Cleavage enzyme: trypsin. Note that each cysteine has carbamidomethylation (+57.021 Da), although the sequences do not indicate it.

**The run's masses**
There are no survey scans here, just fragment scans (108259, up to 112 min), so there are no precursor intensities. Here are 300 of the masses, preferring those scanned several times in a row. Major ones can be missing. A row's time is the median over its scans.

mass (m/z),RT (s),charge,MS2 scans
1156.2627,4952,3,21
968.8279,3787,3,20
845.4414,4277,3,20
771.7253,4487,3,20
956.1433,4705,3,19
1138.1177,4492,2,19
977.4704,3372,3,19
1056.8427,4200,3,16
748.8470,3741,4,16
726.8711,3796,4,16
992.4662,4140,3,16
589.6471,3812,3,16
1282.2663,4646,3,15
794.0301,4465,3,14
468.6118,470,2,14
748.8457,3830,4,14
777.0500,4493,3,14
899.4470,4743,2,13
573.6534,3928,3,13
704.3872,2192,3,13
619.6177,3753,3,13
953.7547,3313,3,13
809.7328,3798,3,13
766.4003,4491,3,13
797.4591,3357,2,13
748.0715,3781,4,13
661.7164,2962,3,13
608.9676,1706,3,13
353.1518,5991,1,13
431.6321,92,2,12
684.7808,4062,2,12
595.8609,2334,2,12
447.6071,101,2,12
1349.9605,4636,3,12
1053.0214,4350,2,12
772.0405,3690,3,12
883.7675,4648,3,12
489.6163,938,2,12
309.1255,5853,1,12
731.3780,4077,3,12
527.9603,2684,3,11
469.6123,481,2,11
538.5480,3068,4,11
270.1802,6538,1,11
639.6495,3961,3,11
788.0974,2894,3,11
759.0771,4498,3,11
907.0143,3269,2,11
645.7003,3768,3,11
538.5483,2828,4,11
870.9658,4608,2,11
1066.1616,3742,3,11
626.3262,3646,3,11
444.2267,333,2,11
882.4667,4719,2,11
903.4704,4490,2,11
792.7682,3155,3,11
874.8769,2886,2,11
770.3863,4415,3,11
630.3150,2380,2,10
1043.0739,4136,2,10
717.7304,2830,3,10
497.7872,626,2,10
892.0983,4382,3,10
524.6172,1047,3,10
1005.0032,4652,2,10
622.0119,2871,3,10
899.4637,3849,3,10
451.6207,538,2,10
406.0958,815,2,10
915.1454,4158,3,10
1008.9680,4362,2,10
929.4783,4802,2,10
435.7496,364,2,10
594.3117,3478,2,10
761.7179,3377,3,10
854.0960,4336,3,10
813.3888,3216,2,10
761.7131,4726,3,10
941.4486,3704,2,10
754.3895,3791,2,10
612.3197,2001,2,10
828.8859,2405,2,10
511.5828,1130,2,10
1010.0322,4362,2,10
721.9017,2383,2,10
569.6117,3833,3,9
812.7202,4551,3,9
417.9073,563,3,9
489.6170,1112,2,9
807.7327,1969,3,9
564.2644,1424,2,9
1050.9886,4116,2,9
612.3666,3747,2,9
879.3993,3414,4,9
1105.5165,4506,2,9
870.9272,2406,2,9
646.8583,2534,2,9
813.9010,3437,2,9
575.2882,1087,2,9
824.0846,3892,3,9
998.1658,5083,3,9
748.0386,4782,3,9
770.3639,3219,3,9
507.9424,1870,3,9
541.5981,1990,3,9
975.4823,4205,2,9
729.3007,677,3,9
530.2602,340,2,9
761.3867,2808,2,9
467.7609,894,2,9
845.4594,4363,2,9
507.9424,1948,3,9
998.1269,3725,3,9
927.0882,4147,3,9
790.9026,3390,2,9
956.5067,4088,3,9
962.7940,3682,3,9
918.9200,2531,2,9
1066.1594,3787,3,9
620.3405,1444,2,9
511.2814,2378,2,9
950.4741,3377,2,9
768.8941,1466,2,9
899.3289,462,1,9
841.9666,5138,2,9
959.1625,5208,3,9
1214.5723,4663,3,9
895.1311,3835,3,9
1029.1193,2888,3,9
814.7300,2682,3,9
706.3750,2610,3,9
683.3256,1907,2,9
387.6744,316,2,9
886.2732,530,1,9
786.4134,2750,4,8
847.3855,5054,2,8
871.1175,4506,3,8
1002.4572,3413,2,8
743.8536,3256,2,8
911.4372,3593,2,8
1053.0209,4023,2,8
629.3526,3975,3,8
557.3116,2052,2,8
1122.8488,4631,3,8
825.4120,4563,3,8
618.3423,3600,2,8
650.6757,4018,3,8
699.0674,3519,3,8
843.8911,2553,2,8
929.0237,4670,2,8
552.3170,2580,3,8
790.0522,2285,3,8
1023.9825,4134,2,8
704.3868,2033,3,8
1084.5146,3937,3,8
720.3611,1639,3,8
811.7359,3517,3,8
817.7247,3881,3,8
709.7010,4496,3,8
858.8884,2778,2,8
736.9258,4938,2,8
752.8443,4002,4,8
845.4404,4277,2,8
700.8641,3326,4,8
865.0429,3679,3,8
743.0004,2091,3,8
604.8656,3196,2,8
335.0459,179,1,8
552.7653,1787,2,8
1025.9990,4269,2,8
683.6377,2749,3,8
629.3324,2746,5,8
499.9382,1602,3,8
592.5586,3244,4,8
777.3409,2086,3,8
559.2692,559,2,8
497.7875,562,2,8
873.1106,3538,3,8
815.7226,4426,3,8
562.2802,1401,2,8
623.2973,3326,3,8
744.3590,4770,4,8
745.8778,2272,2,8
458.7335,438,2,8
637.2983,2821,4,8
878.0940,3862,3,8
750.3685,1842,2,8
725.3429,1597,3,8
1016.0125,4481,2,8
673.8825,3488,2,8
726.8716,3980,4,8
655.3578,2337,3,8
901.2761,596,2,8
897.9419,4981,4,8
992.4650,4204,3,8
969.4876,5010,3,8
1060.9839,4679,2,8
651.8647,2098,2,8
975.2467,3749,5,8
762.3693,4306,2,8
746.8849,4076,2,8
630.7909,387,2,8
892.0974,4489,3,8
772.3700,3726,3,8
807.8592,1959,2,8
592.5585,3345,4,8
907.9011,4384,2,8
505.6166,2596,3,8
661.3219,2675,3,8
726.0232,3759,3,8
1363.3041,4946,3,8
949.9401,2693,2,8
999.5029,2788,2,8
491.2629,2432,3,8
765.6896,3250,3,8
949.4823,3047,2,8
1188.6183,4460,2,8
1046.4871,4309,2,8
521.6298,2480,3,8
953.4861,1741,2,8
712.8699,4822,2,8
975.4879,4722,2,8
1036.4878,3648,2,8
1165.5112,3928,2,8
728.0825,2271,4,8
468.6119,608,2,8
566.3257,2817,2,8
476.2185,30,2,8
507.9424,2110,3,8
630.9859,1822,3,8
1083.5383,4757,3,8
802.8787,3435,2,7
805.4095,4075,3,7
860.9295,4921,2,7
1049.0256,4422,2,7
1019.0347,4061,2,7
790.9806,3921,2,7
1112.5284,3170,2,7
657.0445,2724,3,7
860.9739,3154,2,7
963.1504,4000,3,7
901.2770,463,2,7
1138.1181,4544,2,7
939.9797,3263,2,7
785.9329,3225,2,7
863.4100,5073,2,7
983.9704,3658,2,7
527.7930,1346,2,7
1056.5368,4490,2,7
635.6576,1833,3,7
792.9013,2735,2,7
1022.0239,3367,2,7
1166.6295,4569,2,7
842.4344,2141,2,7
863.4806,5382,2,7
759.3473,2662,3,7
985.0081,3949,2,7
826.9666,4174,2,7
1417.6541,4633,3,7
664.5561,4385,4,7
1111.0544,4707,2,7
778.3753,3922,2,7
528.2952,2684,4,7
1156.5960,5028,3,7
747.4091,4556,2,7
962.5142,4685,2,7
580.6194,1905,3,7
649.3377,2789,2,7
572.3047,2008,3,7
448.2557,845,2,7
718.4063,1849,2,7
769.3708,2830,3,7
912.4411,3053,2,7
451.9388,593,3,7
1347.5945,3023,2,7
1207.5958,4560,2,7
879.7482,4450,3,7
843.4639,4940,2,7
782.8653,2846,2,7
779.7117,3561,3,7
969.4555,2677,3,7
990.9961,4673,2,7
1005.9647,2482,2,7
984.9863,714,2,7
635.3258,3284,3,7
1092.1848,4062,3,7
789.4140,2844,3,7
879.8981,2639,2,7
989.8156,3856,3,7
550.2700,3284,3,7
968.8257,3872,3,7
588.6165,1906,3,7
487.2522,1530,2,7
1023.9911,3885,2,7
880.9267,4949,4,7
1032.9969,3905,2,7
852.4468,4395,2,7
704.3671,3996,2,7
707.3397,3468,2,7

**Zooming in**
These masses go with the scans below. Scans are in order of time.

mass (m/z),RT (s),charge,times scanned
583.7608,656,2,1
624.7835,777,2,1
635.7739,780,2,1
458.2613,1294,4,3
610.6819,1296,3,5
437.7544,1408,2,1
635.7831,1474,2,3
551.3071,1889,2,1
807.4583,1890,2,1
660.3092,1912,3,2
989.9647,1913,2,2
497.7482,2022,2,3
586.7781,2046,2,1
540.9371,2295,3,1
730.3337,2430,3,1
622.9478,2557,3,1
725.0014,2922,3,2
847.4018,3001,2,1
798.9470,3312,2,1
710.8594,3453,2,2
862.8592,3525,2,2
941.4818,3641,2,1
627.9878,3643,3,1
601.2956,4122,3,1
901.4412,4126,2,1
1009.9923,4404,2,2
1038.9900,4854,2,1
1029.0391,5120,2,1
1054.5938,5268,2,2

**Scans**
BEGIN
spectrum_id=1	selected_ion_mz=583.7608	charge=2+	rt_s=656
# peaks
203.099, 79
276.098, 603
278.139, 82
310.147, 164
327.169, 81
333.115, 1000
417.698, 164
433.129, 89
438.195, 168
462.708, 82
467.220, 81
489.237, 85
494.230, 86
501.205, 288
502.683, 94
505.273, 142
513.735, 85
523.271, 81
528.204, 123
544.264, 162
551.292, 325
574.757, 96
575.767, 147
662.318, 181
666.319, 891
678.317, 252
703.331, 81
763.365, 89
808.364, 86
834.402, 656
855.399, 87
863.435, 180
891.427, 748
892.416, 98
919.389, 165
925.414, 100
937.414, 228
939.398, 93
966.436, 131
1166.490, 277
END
Fragment assignments: y2+ = 276.098, y3+ = 333.115, y5+ = 501.205, b3+ = 310.147, b5+ = 551.292, b6+ = 666.319, b7+ = 763.365, b8+ = 834.402, b8++ = 417.698, b9+ = 891.427, prec-H2O++ = 574.757, int HQLD = 494.230
Leading candidate: ATHQLDPAGPC 99%

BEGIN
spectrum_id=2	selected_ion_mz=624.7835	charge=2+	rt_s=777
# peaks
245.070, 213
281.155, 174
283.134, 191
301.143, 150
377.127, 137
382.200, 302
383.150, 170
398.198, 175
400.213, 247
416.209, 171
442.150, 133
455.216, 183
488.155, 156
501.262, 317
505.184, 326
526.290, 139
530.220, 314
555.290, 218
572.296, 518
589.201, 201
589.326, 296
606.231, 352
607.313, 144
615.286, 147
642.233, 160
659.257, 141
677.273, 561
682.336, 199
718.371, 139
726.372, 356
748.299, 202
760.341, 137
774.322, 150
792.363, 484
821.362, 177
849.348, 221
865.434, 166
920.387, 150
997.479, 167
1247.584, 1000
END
Fragment assignments: y3+ = 377.127, y5+ = 505.184, y6+ = 606.231, y7+ = 677.273, y8+ = 748.299, y9+ = 849.348, y10+ = 920.387, b5+ = 400.213, b6+ = 501.262, b7+ = 572.296, y2-NH3+ = 245.070, y5-NH3+ = 488.155, y6-NH3+ = 589.201, y7-H2O+ = 659.257, b5-H2O+ = 382.200, b9-H2O+ = 726.372
Leading candidate: GAVTATAATAGDNE 99%

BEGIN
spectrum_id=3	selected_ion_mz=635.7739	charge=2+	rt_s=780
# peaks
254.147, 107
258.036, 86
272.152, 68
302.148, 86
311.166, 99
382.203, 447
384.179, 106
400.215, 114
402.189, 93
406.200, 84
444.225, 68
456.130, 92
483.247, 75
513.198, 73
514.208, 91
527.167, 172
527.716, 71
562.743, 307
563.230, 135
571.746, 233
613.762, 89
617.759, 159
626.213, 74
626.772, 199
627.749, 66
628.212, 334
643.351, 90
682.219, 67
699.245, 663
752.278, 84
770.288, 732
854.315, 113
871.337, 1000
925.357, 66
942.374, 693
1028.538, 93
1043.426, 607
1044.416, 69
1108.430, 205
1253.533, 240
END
Against scan 2, this peptide measures about 21.98 Da heavier. Shared peaks include scan 2's b5+. Moved by the same mass: scan 2's y5+ to 527.167, y6+ to 628.212, y7+ to 699.245, y8+ to 770.288, y9+ to 871.337.
Fragment assignments: y4+ = 456.130, y5+ = 527.167, y6+ = 628.212, y7+ = 699.245, y8+ = 770.288, y9+ = 871.337, y10+ = 942.374, y11+ = 1043.426, b5+ = 400.215, y7-NH3+ = 682.219, y8-H2O+ = 752.278, y9-NH3+ = 854.315, y10-NH3+ = 925.357, b4-H2O+ = 311.166, b5-H2O+ = 382.203, b6-H2O+ = 483.247, prec-H2O++ = 626.772
Leading candidate: GAVTATAATAGDNE with a sodium ion in place of a proton (+21.982 Da); the site is not settled 90%

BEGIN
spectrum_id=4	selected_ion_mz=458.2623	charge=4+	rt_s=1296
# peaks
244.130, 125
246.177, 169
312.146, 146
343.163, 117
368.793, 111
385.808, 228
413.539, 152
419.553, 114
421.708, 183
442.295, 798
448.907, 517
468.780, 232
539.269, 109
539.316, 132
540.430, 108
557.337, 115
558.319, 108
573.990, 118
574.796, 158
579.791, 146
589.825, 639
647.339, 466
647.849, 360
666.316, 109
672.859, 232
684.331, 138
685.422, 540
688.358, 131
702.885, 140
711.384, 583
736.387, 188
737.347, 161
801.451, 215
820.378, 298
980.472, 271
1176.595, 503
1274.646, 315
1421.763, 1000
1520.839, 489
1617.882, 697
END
Fragment assignments: y2+ = 246.177, y4+ = 442.295, y5+ = 557.337, y6+ = 685.422, y11++ = 589.825, y12++ = 647.339, y13+ = 1421.763, y13++ = 711.384, y14+ = 1520.839, y15+ = 1617.882, y5-H2O+ = 539.316, y13-NH3++ = 702.885, int KD = 244.130
Leading candidate: IVPVKDAGDHIKDPVVK 99%

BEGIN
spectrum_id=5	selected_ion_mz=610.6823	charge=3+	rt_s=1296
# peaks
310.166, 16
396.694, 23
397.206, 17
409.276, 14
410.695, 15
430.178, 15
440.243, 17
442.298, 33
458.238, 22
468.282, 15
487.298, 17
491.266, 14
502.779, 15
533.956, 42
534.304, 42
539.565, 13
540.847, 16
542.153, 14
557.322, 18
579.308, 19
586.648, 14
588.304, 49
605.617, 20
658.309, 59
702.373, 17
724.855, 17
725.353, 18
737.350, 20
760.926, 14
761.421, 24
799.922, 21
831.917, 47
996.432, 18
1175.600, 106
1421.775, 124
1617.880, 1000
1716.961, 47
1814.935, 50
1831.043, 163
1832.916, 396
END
The same neutral mass as scan 4, at another charge and at about the same time. Recurring here: scan 4's y4+, y13+ and y15+.
Fragment assignments: y4+ = 442.298, y5+ = 557.322, y8++ = 468.282, y13+ = 1421.775, y14++ = 760.926, y15+ = 1617.880, y16+ = 1716.961, b4+ = 409.276, y13-H2O++ = 702.373, int PVKD = 440.243, y14++ M+1 = 761.421
Leading candidate: IVPVKDAGDHIKDPVVK 90%

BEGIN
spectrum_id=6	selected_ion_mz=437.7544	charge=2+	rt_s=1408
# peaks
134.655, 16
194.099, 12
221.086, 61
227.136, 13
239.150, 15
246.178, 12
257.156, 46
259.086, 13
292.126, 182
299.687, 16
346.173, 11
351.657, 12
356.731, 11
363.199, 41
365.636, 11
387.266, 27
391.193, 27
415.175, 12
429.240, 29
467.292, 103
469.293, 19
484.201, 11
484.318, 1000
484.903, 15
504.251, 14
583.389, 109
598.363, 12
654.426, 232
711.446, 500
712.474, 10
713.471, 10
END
Fragment assignments: y3+ = 387.266, y4+ = 484.318, y5+ = 583.389, y6+ = 654.426, y7+ = 711.446, b2+ = 221.086, b3+ = 292.126, b4+ = 391.193, y2-NH3+ = 257.156, y4-NH3+ = 467.292, a4+ = 363.199, prec-NH3++ = 429.240
Leading candidate: YGAVPIVR 99%

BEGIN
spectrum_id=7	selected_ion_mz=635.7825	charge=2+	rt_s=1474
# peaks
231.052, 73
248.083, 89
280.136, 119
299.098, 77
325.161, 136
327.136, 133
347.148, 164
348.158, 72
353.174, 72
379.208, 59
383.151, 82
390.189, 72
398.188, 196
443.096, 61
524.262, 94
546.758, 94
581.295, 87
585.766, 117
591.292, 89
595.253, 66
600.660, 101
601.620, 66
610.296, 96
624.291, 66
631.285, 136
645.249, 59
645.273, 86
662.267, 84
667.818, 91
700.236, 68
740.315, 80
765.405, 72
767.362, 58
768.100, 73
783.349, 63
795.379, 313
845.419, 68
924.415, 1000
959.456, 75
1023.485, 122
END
Fragment assignments: y2+ = 248.083, y3+ = 347.148, y5+ = 662.267, b3+ = 280.136, b4+ = 379.208, b7+ = 795.379, b7++ = 398.188, b8+ = 924.415, b9+ = 1023.485, y5-NH3+ = 645.249, b6-H2O+ = 591.292
Leading candidate: AAHVTEWEVND 99%

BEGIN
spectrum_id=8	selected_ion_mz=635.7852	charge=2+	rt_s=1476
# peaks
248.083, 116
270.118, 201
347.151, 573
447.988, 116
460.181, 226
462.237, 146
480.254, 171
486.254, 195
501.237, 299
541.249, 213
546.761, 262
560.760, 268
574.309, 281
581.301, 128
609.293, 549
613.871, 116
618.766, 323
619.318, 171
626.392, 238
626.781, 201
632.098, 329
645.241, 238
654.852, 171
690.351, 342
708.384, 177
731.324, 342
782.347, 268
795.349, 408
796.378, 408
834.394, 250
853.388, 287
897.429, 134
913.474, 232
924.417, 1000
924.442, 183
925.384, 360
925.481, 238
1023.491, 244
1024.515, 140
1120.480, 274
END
The same precursor as scan 7 and at about the same time. Recurring here: scan 7's b8+, b9+, y2+ and y3+.
Fragment assignments: y2+ = 248.083, y3+ = 347.151, b5+ = 480.254, b6+ = 609.293, b8+ = 924.417, b9+ = 1023.491, y5-NH3+ = 645.241, b5-H2O+ = 462.237, b10-NH3+ = 1120.480, b10-NH3++ = 560.760, a6+ = 581.301, prec-H2O++ = 626.781
Leading candidate: AAHVTEWEVND 90%

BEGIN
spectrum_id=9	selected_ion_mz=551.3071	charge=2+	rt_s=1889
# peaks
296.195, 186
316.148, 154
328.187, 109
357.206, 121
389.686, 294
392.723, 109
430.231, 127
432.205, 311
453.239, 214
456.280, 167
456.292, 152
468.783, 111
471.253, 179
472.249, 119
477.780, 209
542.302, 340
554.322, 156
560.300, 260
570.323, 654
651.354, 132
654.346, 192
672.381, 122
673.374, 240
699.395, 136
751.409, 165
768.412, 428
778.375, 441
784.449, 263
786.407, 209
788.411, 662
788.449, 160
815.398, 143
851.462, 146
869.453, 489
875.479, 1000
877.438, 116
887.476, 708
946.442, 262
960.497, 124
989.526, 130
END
Fragment assignments: y4+ = 432.205, y5+ = 560.300, y7+ = 788.411, y8+ = 887.476, b7+ = 784.449, y6-H2O++ = 328.187, b3-H2O+ = 296.195, prec-H2O++ = 542.302, int TVD = 316.148, int VDLK = 456.280, int DLKN = 471.253
Leading candidate: LTVDLKNPTT 99%

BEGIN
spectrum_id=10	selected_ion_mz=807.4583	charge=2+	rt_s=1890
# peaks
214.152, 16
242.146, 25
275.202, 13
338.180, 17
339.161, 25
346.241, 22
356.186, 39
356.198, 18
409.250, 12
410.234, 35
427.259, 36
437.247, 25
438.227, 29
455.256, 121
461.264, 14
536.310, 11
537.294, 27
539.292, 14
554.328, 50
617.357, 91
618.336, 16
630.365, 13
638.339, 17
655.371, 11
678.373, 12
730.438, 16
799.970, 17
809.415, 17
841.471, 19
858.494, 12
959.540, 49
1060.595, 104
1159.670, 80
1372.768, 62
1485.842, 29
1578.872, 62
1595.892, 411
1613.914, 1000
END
Fragment assignments: y2+ = 275.202, y3+ = 346.241, y4+ = 461.264, y6+ = 617.357, y7+ = 730.438, y8+ = 858.494, y9+ = 959.540, y10+ = 1060.595, y11+ = 1159.670, y13+ = 1372.768, y14+ = 1485.842, b2+ = 242.146, b3+ = 356.186, b4+ = 455.256, b5+ = 554.328, b6+ = 655.371, y8-NH3+ = 841.471, y13-NH3++ = 678.373, b3-H2O+ = 338.180, b3-NH3+ = 339.161, b4-H2O+ = 437.247, b4-NH3+ = 438.227, b5-H2O+ = 536.310, b5-NH3+ = 537.294, b6-NH3+ = 638.339, a2+ = 214.152, a4+ = 427.259, prec+ = 1613.914
Leading candidate: QLNVVTTQLGVDAKK 99%

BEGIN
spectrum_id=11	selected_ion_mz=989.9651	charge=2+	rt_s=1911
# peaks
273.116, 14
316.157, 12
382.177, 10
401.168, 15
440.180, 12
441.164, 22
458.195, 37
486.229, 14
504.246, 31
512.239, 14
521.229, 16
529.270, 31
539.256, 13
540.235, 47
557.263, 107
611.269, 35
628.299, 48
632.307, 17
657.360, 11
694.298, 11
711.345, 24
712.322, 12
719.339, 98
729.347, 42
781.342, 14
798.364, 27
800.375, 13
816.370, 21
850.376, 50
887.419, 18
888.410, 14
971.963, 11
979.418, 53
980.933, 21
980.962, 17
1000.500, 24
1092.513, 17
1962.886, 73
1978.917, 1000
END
Fragment assignments: y4+ = 504.246, y5+ = 632.307, y6+ = 719.339, y7+ = 850.376, y8+ = 979.418, y9+ = 1092.513, b3+ = 273.116, b5+ = 401.168, b6+ = 458.195, b7+ = 557.263, b8+ = 628.299, b9+ = 729.347, b10+ = 816.370, b11+ = 887.419, b12+ = 1000.500, y4-H2O+ = 486.229, b6-H2O+ = 440.180, b6-NH3+ = 441.164, b7-H2O+ = 539.256, b7-NH3+ = 540.235, b8-NH3+ = 611.269, b9-H2O+ = 711.345, b9-NH3+ = 712.322, b10-H2O+ = 798.364, a7+ = 529.270, prec-H2O++ = 980.962, prec+ = 1978.917
Leading candidate: ASNAGGVATSALEMSQNSQR 99%

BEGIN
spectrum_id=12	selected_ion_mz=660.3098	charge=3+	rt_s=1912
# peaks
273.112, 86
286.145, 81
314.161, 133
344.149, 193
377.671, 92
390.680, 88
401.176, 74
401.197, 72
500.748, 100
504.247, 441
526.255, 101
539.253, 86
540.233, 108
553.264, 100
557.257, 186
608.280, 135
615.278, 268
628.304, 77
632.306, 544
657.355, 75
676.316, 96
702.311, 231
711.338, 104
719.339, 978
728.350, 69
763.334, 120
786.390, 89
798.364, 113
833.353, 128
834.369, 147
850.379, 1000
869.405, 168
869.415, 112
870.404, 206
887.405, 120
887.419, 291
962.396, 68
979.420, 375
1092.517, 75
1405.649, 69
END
The same neutral mass as scan 11, in a different charge state and at about the same time. Recurring here: scan 11's b8+, b11+, y4+, y5+, y6+, y7+, y8+ and y9+.
Fragment assignments: y4+ = 504.247, y5+ = 632.306, y6+ = 719.339, y7+ = 850.379, y8+ = 979.420, y9+ = 1092.517, y12++ = 676.316, b4+ = 344.149, b5+ = 401.176, b7+ = 557.257, b8+ = 628.304, b11+ = 887.419, y2-NH3+ = 286.145, y5-NH3+ = 615.278, y6-NH3+ = 702.311, y7-NH3+ = 833.353, y8-NH3+ = 962.396, y13-NH3+ = 1405.649, b7-H2O+ = 539.253, b7-NH3+ = 540.233, b9-H2O+ = 711.338, b10-H2O+ = 798.364, b11-H2O+ = 869.415, b11-NH3+ = 870.404
Leading candidate: ASNAGGVATSALEMSQNSQR 90%

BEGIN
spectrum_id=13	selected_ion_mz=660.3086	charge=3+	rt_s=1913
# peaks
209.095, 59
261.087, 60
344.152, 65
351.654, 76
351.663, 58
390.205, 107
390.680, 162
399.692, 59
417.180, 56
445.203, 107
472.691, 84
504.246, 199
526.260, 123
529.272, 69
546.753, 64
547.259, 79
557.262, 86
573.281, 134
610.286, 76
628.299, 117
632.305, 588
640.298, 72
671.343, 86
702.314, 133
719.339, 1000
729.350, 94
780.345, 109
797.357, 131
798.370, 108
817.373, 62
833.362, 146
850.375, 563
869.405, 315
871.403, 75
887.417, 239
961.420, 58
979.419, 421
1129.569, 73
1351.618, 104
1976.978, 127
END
The same precursor as scan 12 and at about the same time. Recurring here: scan 12's b7+, b8+, b11+, y4+, y5+, y6+, y7+ and y8+.
Fragment assignments: y3+ = 390.205, y4+ = 504.246, y5+ = 632.305, y6+ = 719.339, y7+ = 850.375, y8+ = 979.419, y9++ = 546.753, y12+ = 1351.618, b4+ = 344.152, b7+ = 557.262, b8+ = 628.299, b9+ = 729.350, b11+ = 887.417, y6-NH3+ = 702.314, y6-NH3++ = 351.663, y7-NH3++ = 417.180, y8-H2O+ = 961.420, b8-H2O+ = 610.286, b10-H2O+ = 798.370, b11-H2O+ = 869.405, a7+ = 529.272, int EM = 261.087, y9++ M+1 = 547.259
Leading candidate: ASNAGGVATSALEMSQNSQR 99%

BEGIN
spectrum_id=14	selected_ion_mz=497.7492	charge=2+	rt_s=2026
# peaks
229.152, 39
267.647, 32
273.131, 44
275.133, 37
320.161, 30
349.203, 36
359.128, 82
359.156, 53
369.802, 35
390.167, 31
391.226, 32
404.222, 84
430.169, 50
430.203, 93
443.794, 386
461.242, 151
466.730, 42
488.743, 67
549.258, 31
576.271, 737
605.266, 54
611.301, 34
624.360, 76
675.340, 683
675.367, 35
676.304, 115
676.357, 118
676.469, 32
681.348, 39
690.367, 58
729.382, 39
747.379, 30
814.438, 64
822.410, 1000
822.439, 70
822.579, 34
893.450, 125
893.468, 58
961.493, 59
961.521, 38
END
Fragment assignments: y3+ = 404.222, y4+ = 461.242, y5+ = 576.271, y6+ = 675.340, y7+ = 822.410, y8+ = 893.450, b3+ = 320.161, prec-H2O++ = 488.743, int DGW = 359.128, int DGWA = 430.169
Leading candidate: TAFVDGWAK 99%

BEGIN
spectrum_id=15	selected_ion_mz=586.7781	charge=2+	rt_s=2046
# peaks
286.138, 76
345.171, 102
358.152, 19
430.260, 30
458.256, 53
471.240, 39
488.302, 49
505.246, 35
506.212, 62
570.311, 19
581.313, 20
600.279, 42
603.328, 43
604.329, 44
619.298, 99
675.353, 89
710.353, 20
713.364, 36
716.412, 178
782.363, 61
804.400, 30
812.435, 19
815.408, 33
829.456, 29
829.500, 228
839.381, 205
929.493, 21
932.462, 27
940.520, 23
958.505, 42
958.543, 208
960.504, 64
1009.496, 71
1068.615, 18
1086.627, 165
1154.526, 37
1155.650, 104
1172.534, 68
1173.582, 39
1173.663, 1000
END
Fragment assignments: y4+ = 506.212, y5+ = 619.298, y6+ = 782.363, y7+ = 839.381, y9+ = 1009.496, y9++ = 505.246
Leading candidate: YGIGYLSEDR 90%
Likely also present: SKEILDELVK (2+, m/z 587.33): b3+ = 345.171, b4+ = 458.256, y4+ = 488.302, y5+ = 603.328, y6+ = 716.412, b7+ = 815.408, y7+ = 829.500, y9+ = 1086.627

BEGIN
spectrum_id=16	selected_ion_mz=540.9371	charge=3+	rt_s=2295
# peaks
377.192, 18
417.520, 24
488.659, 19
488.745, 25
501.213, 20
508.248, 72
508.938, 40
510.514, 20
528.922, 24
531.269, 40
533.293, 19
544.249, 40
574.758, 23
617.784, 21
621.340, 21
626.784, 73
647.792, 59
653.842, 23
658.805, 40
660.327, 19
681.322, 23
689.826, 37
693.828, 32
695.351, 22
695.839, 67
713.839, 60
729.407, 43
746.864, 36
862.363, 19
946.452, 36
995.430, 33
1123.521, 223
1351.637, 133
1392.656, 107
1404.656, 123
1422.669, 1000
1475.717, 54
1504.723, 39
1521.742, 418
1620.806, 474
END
Fragment assignments: no assignments
Leading candidate: unknown

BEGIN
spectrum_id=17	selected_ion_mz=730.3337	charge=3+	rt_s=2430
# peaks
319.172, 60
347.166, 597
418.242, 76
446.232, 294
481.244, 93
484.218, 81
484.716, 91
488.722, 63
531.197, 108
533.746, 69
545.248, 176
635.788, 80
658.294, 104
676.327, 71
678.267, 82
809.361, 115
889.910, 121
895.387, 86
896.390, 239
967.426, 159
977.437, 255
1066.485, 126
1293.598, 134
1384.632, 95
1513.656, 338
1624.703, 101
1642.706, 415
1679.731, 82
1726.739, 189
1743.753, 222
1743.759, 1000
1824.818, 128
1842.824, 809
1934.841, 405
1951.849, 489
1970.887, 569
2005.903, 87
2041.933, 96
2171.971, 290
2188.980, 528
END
Fragment assignments: y5+ = 545.248, y7+ = 809.361, y8+ = 896.390, y9+ = 967.426, y9++ = 484.218, y10+ = 1066.485, y10++ = 533.746, y12++ = 635.788, y13+ = 1384.632, y14+ = 1513.656, y15+ = 1642.706, y16+ = 1743.759, y17+ = 1842.824, y18+ = 1970.887, y19+ = 2041.933, b3+ = 347.166, b4+ = 446.232, b6+ = 676.327, b12+ = 1293.598, y15-H2O+ = 1624.703, y16-NH3+ = 1726.739, y17-H2O+ = 1824.818, y18-NH3++ = 977.437, a3+ = 319.172, a4+ = 418.242, prec+ = 2188.980, y9++ M+1 = 484.716
Leading candidate: FAQVTEENGFVASYTHM(ox)GGK 99%

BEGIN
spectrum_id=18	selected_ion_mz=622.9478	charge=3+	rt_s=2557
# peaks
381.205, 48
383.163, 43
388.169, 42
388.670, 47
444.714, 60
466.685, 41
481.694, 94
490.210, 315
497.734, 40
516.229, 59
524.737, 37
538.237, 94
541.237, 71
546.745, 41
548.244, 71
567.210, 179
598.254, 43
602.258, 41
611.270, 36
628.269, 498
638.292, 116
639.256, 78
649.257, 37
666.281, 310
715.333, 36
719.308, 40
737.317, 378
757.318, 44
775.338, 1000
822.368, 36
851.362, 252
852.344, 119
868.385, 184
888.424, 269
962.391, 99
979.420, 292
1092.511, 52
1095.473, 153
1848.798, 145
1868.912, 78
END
Fragment assignments: y3+ = 381.205, y4+ = 541.237, y5+ = 628.269, y6+ = 775.338, y6++ = 388.169, y7+ = 888.424, y7++ = 444.714, b5+ = 567.210, b6+ = 666.281, b7+ = 737.317, b8+ = 851.362, b9+ = 979.420, b9++ = 490.210, b10+ = 1092.511, b10++ = 546.745, y6-H2O+ = 757.318, b6-NH3+ = 649.257, b7-H2O+ = 719.308, b9-NH3+ = 962.391, b9-NH3++ = 481.694, b10-NH3++ = 538.237, b11-H2O++ = 611.270, b15-NH3++ = 852.344
Leading candidate: ADHQDVANQLFSCYAK 99%

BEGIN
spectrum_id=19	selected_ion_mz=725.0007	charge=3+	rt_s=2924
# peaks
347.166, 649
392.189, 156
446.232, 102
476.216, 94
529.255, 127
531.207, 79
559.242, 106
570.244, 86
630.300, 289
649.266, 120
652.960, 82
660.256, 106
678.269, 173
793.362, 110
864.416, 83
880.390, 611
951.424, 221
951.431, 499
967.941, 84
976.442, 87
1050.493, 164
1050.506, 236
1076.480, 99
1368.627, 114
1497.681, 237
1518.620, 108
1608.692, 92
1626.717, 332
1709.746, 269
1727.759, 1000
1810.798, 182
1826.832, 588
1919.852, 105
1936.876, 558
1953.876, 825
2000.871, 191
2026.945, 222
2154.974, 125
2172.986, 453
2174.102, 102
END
Against scan 17, the neutral mass is about 16.00 Da lighter. Shared peaks include scan 17's b3+ and b4+. Moved by the same mass, divided by the ion's charge: scan 17's y5+ to 529.255, y7+ to 793.362, y8+ to 880.390, y9+ to 951.431, y9++ to 476.216.
Fragment assignments: y4+ = 392.189, y5+ = 529.255, y6+ = 630.300, y7+ = 793.362, y8+ = 880.390, y9+ = 951.431, y9++ = 476.216, y10+ = 1050.506, y13+ = 1368.627, y14+ = 1497.681, y15+ = 1626.717, y16+ = 1727.759, y17+ = 1826.832, b3+ = 347.166, b4+ = 446.232, b9+ = 976.442, y15-H2O+ = 1608.692, y16-H2O+ = 1709.746, y18-H2O+ = 1936.876, prec+ = 2172.986
Leading candidate: FAQVTEENGFVASYTHMGGK 99%

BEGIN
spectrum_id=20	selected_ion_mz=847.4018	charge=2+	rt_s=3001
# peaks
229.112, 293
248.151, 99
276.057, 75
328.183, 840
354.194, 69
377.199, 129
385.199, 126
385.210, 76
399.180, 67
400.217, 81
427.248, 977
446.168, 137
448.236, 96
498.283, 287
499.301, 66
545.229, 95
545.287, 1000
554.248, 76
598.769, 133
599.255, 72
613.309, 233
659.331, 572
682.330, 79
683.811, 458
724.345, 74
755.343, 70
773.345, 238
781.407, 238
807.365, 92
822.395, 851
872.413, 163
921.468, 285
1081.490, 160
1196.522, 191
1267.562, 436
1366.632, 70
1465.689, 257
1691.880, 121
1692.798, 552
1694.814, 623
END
Fragment assignments: y3+ = 377.199, y4+ = 448.236, y5+ = 545.287, y6+ = 659.331, y7+ = 822.395, y8+ = 921.468, y9+ = 1081.490, y10+ = 1196.522, y10++ = 598.769, y11+ = 1267.562, y12+ = 1366.632, y12++ = 683.811, y13+ = 1465.689, b2+ = 229.112, b3+ = 328.183, b4+ = 427.248, b5+ = 498.283, b6+ = 613.309, b7+ = 773.345, b8+ = 872.413, y13-H2O++ = 724.345, b7-H2O+ = 755.343, int VADC = 446.168
Leading candidate: DLVVADCVYNPAETK 99%

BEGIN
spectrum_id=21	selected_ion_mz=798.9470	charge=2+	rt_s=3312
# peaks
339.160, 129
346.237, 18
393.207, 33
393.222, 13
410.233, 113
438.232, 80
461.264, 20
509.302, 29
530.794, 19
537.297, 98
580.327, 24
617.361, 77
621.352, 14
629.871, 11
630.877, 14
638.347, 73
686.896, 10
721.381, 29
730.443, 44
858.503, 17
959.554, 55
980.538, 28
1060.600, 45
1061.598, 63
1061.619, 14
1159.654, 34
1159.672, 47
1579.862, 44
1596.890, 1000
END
Compared with scan 10, this peptide measures about 17.02 Da lighter. The peaks in common include that scan's y4+, y6+, y7+, y8+, y9+, y10+ and y11+. Shifted by that mass: that scan's b3+ to 339.160, b4+ to 438.232, b5+ to 537.297, b6+ to 638.347.
Fragment assignments: y4+ = 461.264, y6+ = 617.361, y7+ = 730.443, y8+ = 858.503, y9+ = 959.554, y10+ = 1060.600, y10++ = 530.794, y11+ = 1159.672, y11++ = 580.327, y12++ = 629.871, y13++ = 686.896, b3+ = 339.160, b4+ = 438.232, b5+ = 537.297, b6+ = 638.347, b9+ = 980.538, y12-NH3++ = 621.352, b7-H2O+ = 721.381, prec+ = 1596.890
Leading candidate: (pyro)-QLNVVTTQLGVDAKK 99%

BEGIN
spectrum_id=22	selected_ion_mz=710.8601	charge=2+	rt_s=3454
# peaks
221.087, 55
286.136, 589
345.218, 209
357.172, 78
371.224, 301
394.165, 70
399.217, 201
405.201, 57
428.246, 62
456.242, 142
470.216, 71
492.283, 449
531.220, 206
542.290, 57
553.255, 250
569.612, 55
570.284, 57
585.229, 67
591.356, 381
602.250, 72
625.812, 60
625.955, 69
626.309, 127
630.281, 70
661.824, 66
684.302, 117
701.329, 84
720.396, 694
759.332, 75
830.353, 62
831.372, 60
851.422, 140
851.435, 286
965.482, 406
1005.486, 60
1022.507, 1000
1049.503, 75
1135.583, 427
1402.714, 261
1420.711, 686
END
Fragment assignments: y3+ = 345.218, y4+ = 492.283, y5+ = 591.356, y6+ = 720.396, y7+ = 851.435, y8+ = 965.482, y9+ = 1022.507, y10+ = 1135.583, y11++ = 625.812, b3+ = 286.136, b4+ = 399.217, b5+ = 456.242, b6+ = 570.284, b7+ = 701.329, b8+ = 830.353, y9-NH3+ = 1005.486, b6-NH3+ = 553.255, b7-NH3+ = 684.302, a4+ = 371.224, a5+ = 428.246, a6+ = 542.290, prec+ = 1420.711, int ADIG = 357.172
Leading candidate: VADIGNMEVFVAR 99%

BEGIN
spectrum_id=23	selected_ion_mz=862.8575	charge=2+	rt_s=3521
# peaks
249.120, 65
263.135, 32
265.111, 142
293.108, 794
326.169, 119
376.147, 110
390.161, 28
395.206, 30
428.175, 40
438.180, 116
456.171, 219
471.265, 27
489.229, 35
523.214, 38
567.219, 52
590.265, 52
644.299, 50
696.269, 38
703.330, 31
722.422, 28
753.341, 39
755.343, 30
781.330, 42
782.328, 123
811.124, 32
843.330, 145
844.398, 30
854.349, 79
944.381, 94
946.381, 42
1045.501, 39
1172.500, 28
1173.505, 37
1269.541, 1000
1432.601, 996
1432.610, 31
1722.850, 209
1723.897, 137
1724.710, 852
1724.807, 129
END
Fragment assignments: no assignments
Leading candidate: no peptide assigned

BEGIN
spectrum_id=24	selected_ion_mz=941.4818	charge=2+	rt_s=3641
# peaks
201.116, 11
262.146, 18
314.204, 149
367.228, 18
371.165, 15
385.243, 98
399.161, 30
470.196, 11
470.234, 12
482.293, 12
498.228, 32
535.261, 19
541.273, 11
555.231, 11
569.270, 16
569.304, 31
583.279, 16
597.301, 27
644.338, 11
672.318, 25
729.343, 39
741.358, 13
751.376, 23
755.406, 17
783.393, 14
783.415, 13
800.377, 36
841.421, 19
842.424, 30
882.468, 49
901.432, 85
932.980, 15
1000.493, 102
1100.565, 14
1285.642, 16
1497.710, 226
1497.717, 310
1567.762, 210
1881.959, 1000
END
Fragment assignments: y2+ = 262.146, y4+ = 535.261, y5+ = 672.318, y6+ = 729.343, y7+ = 800.377, y8+ = 901.432, y9+ = 1000.493, y11+ = 1285.642, y13+ = 1497.717, y15++ = 841.421, b3+ = 314.204, b4+ = 385.243, b5+ = 482.293, b7+ = 783.393, b8+ = 882.468, y10-H2O++ = 541.273, b4-H2O+ = 367.228, a7+ = 755.406, prec-NH3++ = 932.980, prec+ = 1881.959, int PDW = 399.161, int APDW = 470.196, int PDWV = 498.228, int PDWVV = 597.301
Leading candidate: SLIAPDWVVTAGHCISR 99%

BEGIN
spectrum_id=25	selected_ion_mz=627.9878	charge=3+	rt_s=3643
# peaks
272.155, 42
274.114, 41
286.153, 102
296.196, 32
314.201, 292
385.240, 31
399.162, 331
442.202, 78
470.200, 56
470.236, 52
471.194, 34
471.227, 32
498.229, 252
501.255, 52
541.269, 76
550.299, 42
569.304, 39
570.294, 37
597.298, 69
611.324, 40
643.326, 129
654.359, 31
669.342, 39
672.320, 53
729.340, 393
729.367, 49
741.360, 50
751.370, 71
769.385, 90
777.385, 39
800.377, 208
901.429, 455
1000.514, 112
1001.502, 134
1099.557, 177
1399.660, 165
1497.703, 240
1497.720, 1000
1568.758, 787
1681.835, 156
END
Same neutral mass as scan 24, in a different charge state and at about the same time. The peaks in common include that scan's b3+, b4+, y5+, y6+, y7+, y8+ and y13+.
Fragment assignments: y5+ = 672.320, y6+ = 729.340, y7+ = 800.377, y8+ = 901.429, y10+ = 1099.557, y11++ = 643.326, y13+ = 1497.720, y14+ = 1568.758, y15+ = 1681.835, b3+ = 314.201, b4+ = 385.240, y8-H2O++ = 442.202, y10-H2O++ = 541.269, b3-H2O+ = 296.196, int WV = 286.153, int PDW = 399.162, int APDW = 470.200, int PDWV = 498.229, int PDWVV = 597.298
Leading candidate: SLIAPDWVVTAGHCISR 99%

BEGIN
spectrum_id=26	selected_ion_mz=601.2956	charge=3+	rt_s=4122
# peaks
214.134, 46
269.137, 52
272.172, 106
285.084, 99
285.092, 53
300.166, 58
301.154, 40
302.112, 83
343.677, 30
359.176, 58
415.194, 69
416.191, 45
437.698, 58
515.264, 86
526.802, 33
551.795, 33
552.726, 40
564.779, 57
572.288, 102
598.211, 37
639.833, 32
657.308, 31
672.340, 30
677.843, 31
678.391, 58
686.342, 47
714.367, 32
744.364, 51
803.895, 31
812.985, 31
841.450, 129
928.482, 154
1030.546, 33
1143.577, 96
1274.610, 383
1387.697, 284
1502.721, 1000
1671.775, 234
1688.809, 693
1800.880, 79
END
Fragment assignments: y5+ = 678.391, y6+ = 841.450, y7+ = 928.482, y8++ = 515.264, y9+ = 1143.577, y9++ = 572.288, y10+ = 1274.610, y11+ = 1387.697, y12+ = 1502.721, y13+ = 1688.809, b2+ = 300.166, b3+ = 415.194, y13-NH3+ = 1671.775, a2+ = 272.172, int WD = 302.112
Leading candidate: IWDLMNTSYDKFIR 99%

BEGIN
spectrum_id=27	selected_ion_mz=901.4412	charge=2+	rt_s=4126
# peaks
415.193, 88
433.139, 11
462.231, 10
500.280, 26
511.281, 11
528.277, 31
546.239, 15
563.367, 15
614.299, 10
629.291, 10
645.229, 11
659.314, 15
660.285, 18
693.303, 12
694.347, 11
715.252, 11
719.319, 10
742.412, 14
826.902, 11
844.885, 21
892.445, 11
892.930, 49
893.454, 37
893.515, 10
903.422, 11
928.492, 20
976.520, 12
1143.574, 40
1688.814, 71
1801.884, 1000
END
The same neutral mass as scan 26, at another charge and at about the same time. The peaks in common include scan 26's b3+, y7+, y9+ and y13+.
Fragment assignments: y4+ = 563.367, y7+ = 928.492, y9+ = 1143.574, y11++ = 694.347, y13+ = 1688.814, b3+ = 415.193, b4+ = 528.277, b5+ = 659.314, y10-NH3++ = 629.291, a4+ = 500.280, prec-H2O++ = 892.445, prec-NH3++ = 892.930, prec+ = 1801.884, int WDLM = 546.239
Leading candidate: IWDLMNTSYDKFIR 90%

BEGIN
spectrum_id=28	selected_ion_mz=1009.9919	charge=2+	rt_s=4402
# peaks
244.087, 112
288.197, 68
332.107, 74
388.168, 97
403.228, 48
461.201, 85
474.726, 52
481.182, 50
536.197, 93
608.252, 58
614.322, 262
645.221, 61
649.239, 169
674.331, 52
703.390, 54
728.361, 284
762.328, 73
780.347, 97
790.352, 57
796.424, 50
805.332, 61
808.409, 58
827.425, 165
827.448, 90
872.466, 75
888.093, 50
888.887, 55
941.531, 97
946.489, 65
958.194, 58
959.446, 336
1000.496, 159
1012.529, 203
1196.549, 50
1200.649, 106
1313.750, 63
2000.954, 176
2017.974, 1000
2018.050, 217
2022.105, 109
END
Fragment assignments: y2+ = 288.197, y3+ = 403.228, y5+ = 614.322, y6+ = 728.361, y7+ = 827.448, b5+ = 536.197
Leading candidate: AMAMMNGLTSAIVNPNDLR 90%

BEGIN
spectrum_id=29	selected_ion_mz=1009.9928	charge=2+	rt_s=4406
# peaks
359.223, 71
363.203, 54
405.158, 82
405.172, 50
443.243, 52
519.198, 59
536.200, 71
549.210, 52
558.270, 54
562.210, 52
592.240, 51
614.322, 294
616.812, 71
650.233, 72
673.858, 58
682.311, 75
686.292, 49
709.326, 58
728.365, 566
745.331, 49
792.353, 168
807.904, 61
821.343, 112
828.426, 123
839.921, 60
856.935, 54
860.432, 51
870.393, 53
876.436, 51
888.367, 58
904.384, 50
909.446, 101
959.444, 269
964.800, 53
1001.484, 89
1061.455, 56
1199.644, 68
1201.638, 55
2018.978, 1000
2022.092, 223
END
The same precursor as scan 28 and at about the same time. Shared peaks include scan 28's b5+, y5+ and y6+.
Fragment assignments: y5+ = 614.322, y6+ = 728.365, y11+ = 1199.644, y15++ = 807.904, b4+ = 405.158, b5+ = 536.200, b6+ = 650.233, b9-NH3+ = 904.384, b11-H2O+ = 1061.455, prec-NH3++ = 1001.484, prec+ = 2018.978
Leading candidate: AMAMMNGLTSAIVNPNDLR 85%

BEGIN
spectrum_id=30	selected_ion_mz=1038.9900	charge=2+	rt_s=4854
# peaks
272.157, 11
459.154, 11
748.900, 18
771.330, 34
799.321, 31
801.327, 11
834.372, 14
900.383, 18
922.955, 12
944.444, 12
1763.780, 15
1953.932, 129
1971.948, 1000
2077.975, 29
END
Fragment assignments: no assignments
Leading candidate: unknown

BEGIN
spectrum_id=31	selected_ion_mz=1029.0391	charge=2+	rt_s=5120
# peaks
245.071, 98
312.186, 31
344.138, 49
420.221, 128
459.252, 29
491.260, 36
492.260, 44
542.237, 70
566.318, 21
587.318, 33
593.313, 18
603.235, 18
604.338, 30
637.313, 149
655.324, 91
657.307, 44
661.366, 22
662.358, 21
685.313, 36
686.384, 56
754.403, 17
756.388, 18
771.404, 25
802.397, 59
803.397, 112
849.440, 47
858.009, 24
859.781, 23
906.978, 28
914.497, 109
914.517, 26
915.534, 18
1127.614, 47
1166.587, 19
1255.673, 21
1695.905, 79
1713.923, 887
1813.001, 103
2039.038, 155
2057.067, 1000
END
Fragment assignments: y3+ = 420.221, y4+ = 491.260, y5+ = 604.338, y6+ = 661.366, y9+ = 914.517, y11+ = 1127.614, y12+ = 1255.673, y16+ = 1713.923, y17+ = 1813.001, b2+ = 245.071, b3+ = 344.138, b5+ = 542.237, b6+ = 655.324, b7+ = 802.397, y5-NH3+ = 587.318, y16-H2O+ = 1695.905, b6-H2O+ = 637.313, prec+ = 2057.067, int PTLFQV = 686.384
Leading candidate: DEVPTLFQVNGPVGLASWK 99%

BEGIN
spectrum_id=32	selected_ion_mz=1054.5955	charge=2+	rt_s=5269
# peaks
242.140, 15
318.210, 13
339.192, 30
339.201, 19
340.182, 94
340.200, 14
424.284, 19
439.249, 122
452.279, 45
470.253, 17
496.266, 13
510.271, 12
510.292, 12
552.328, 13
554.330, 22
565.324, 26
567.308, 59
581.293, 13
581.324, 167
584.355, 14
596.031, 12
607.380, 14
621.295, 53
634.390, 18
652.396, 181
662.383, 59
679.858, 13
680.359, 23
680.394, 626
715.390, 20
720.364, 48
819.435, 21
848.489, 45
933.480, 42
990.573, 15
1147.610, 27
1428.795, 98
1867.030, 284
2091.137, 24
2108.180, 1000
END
Fragment assignments: y6+ = 621.295, y7+ = 720.364, y8+ = 819.435, y9+ = 933.480, y11+ = 1147.610, y14+ = 1428.795, y18+ = 1867.030, y19++ = 990.573, b4+ = 339.201, b5+ = 452.279, b6+ = 581.324, b7+ = 680.394, b9+ = 848.489, b7-H2O+ = 662.383, a7+ = 652.396, prec+ = 2108.180
Leading candidate: AGLPIEVPAITINVVCGSGLK 99%

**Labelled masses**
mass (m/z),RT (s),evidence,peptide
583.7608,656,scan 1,ATHQLDPAGPC
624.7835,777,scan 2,GAVTATAATAGDNE
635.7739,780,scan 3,GAVTATAATAGDNE with a sodium ion in place of a proton (+21.982 Da) (unlocalised)
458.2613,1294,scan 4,IVPVKDAGDHIKDPVVK
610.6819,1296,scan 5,IVPVKDAGDHIKDPVVK
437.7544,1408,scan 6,YGAVPIVR
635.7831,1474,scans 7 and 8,AAHVTEWEVND
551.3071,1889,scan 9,LTVDLKNPTT
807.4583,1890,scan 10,QLNVVTTQLGVDAKK
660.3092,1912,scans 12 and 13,ASNAGGVATSALEMSQNSQR
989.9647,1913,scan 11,ASNAGGVATSALEMSQNSQR
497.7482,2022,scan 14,TAFVDGWAK
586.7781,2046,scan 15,YGIGYLSEDR
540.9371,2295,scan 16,unknown
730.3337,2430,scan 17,FAQVTEENGFVASYTHM(ox)GGK
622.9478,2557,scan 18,ADHQDVANQLFSCYAK
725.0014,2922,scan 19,FAQVTEENGFVASYTHMGGK
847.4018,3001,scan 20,DLVVADCVYNPAETK
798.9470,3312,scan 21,(pyro)-QLNVVTTQLGVDAKK
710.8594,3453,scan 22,VADIGNMEVFVAR
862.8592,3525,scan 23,unknown
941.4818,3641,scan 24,SLIAPDWVVTAGHCISR
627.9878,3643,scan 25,SLIAPDWVVTAGHCISR
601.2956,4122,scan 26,IWDLMNTSYDKFIR
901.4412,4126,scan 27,IWDLMNTSYDKFIR
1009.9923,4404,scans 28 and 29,AMAMMNGLTSAIVNPNDLR
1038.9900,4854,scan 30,unknown
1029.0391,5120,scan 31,DEVPTLFQVNGPVGLASWK
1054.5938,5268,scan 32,AGLPIEVPAITINVVCGSGLK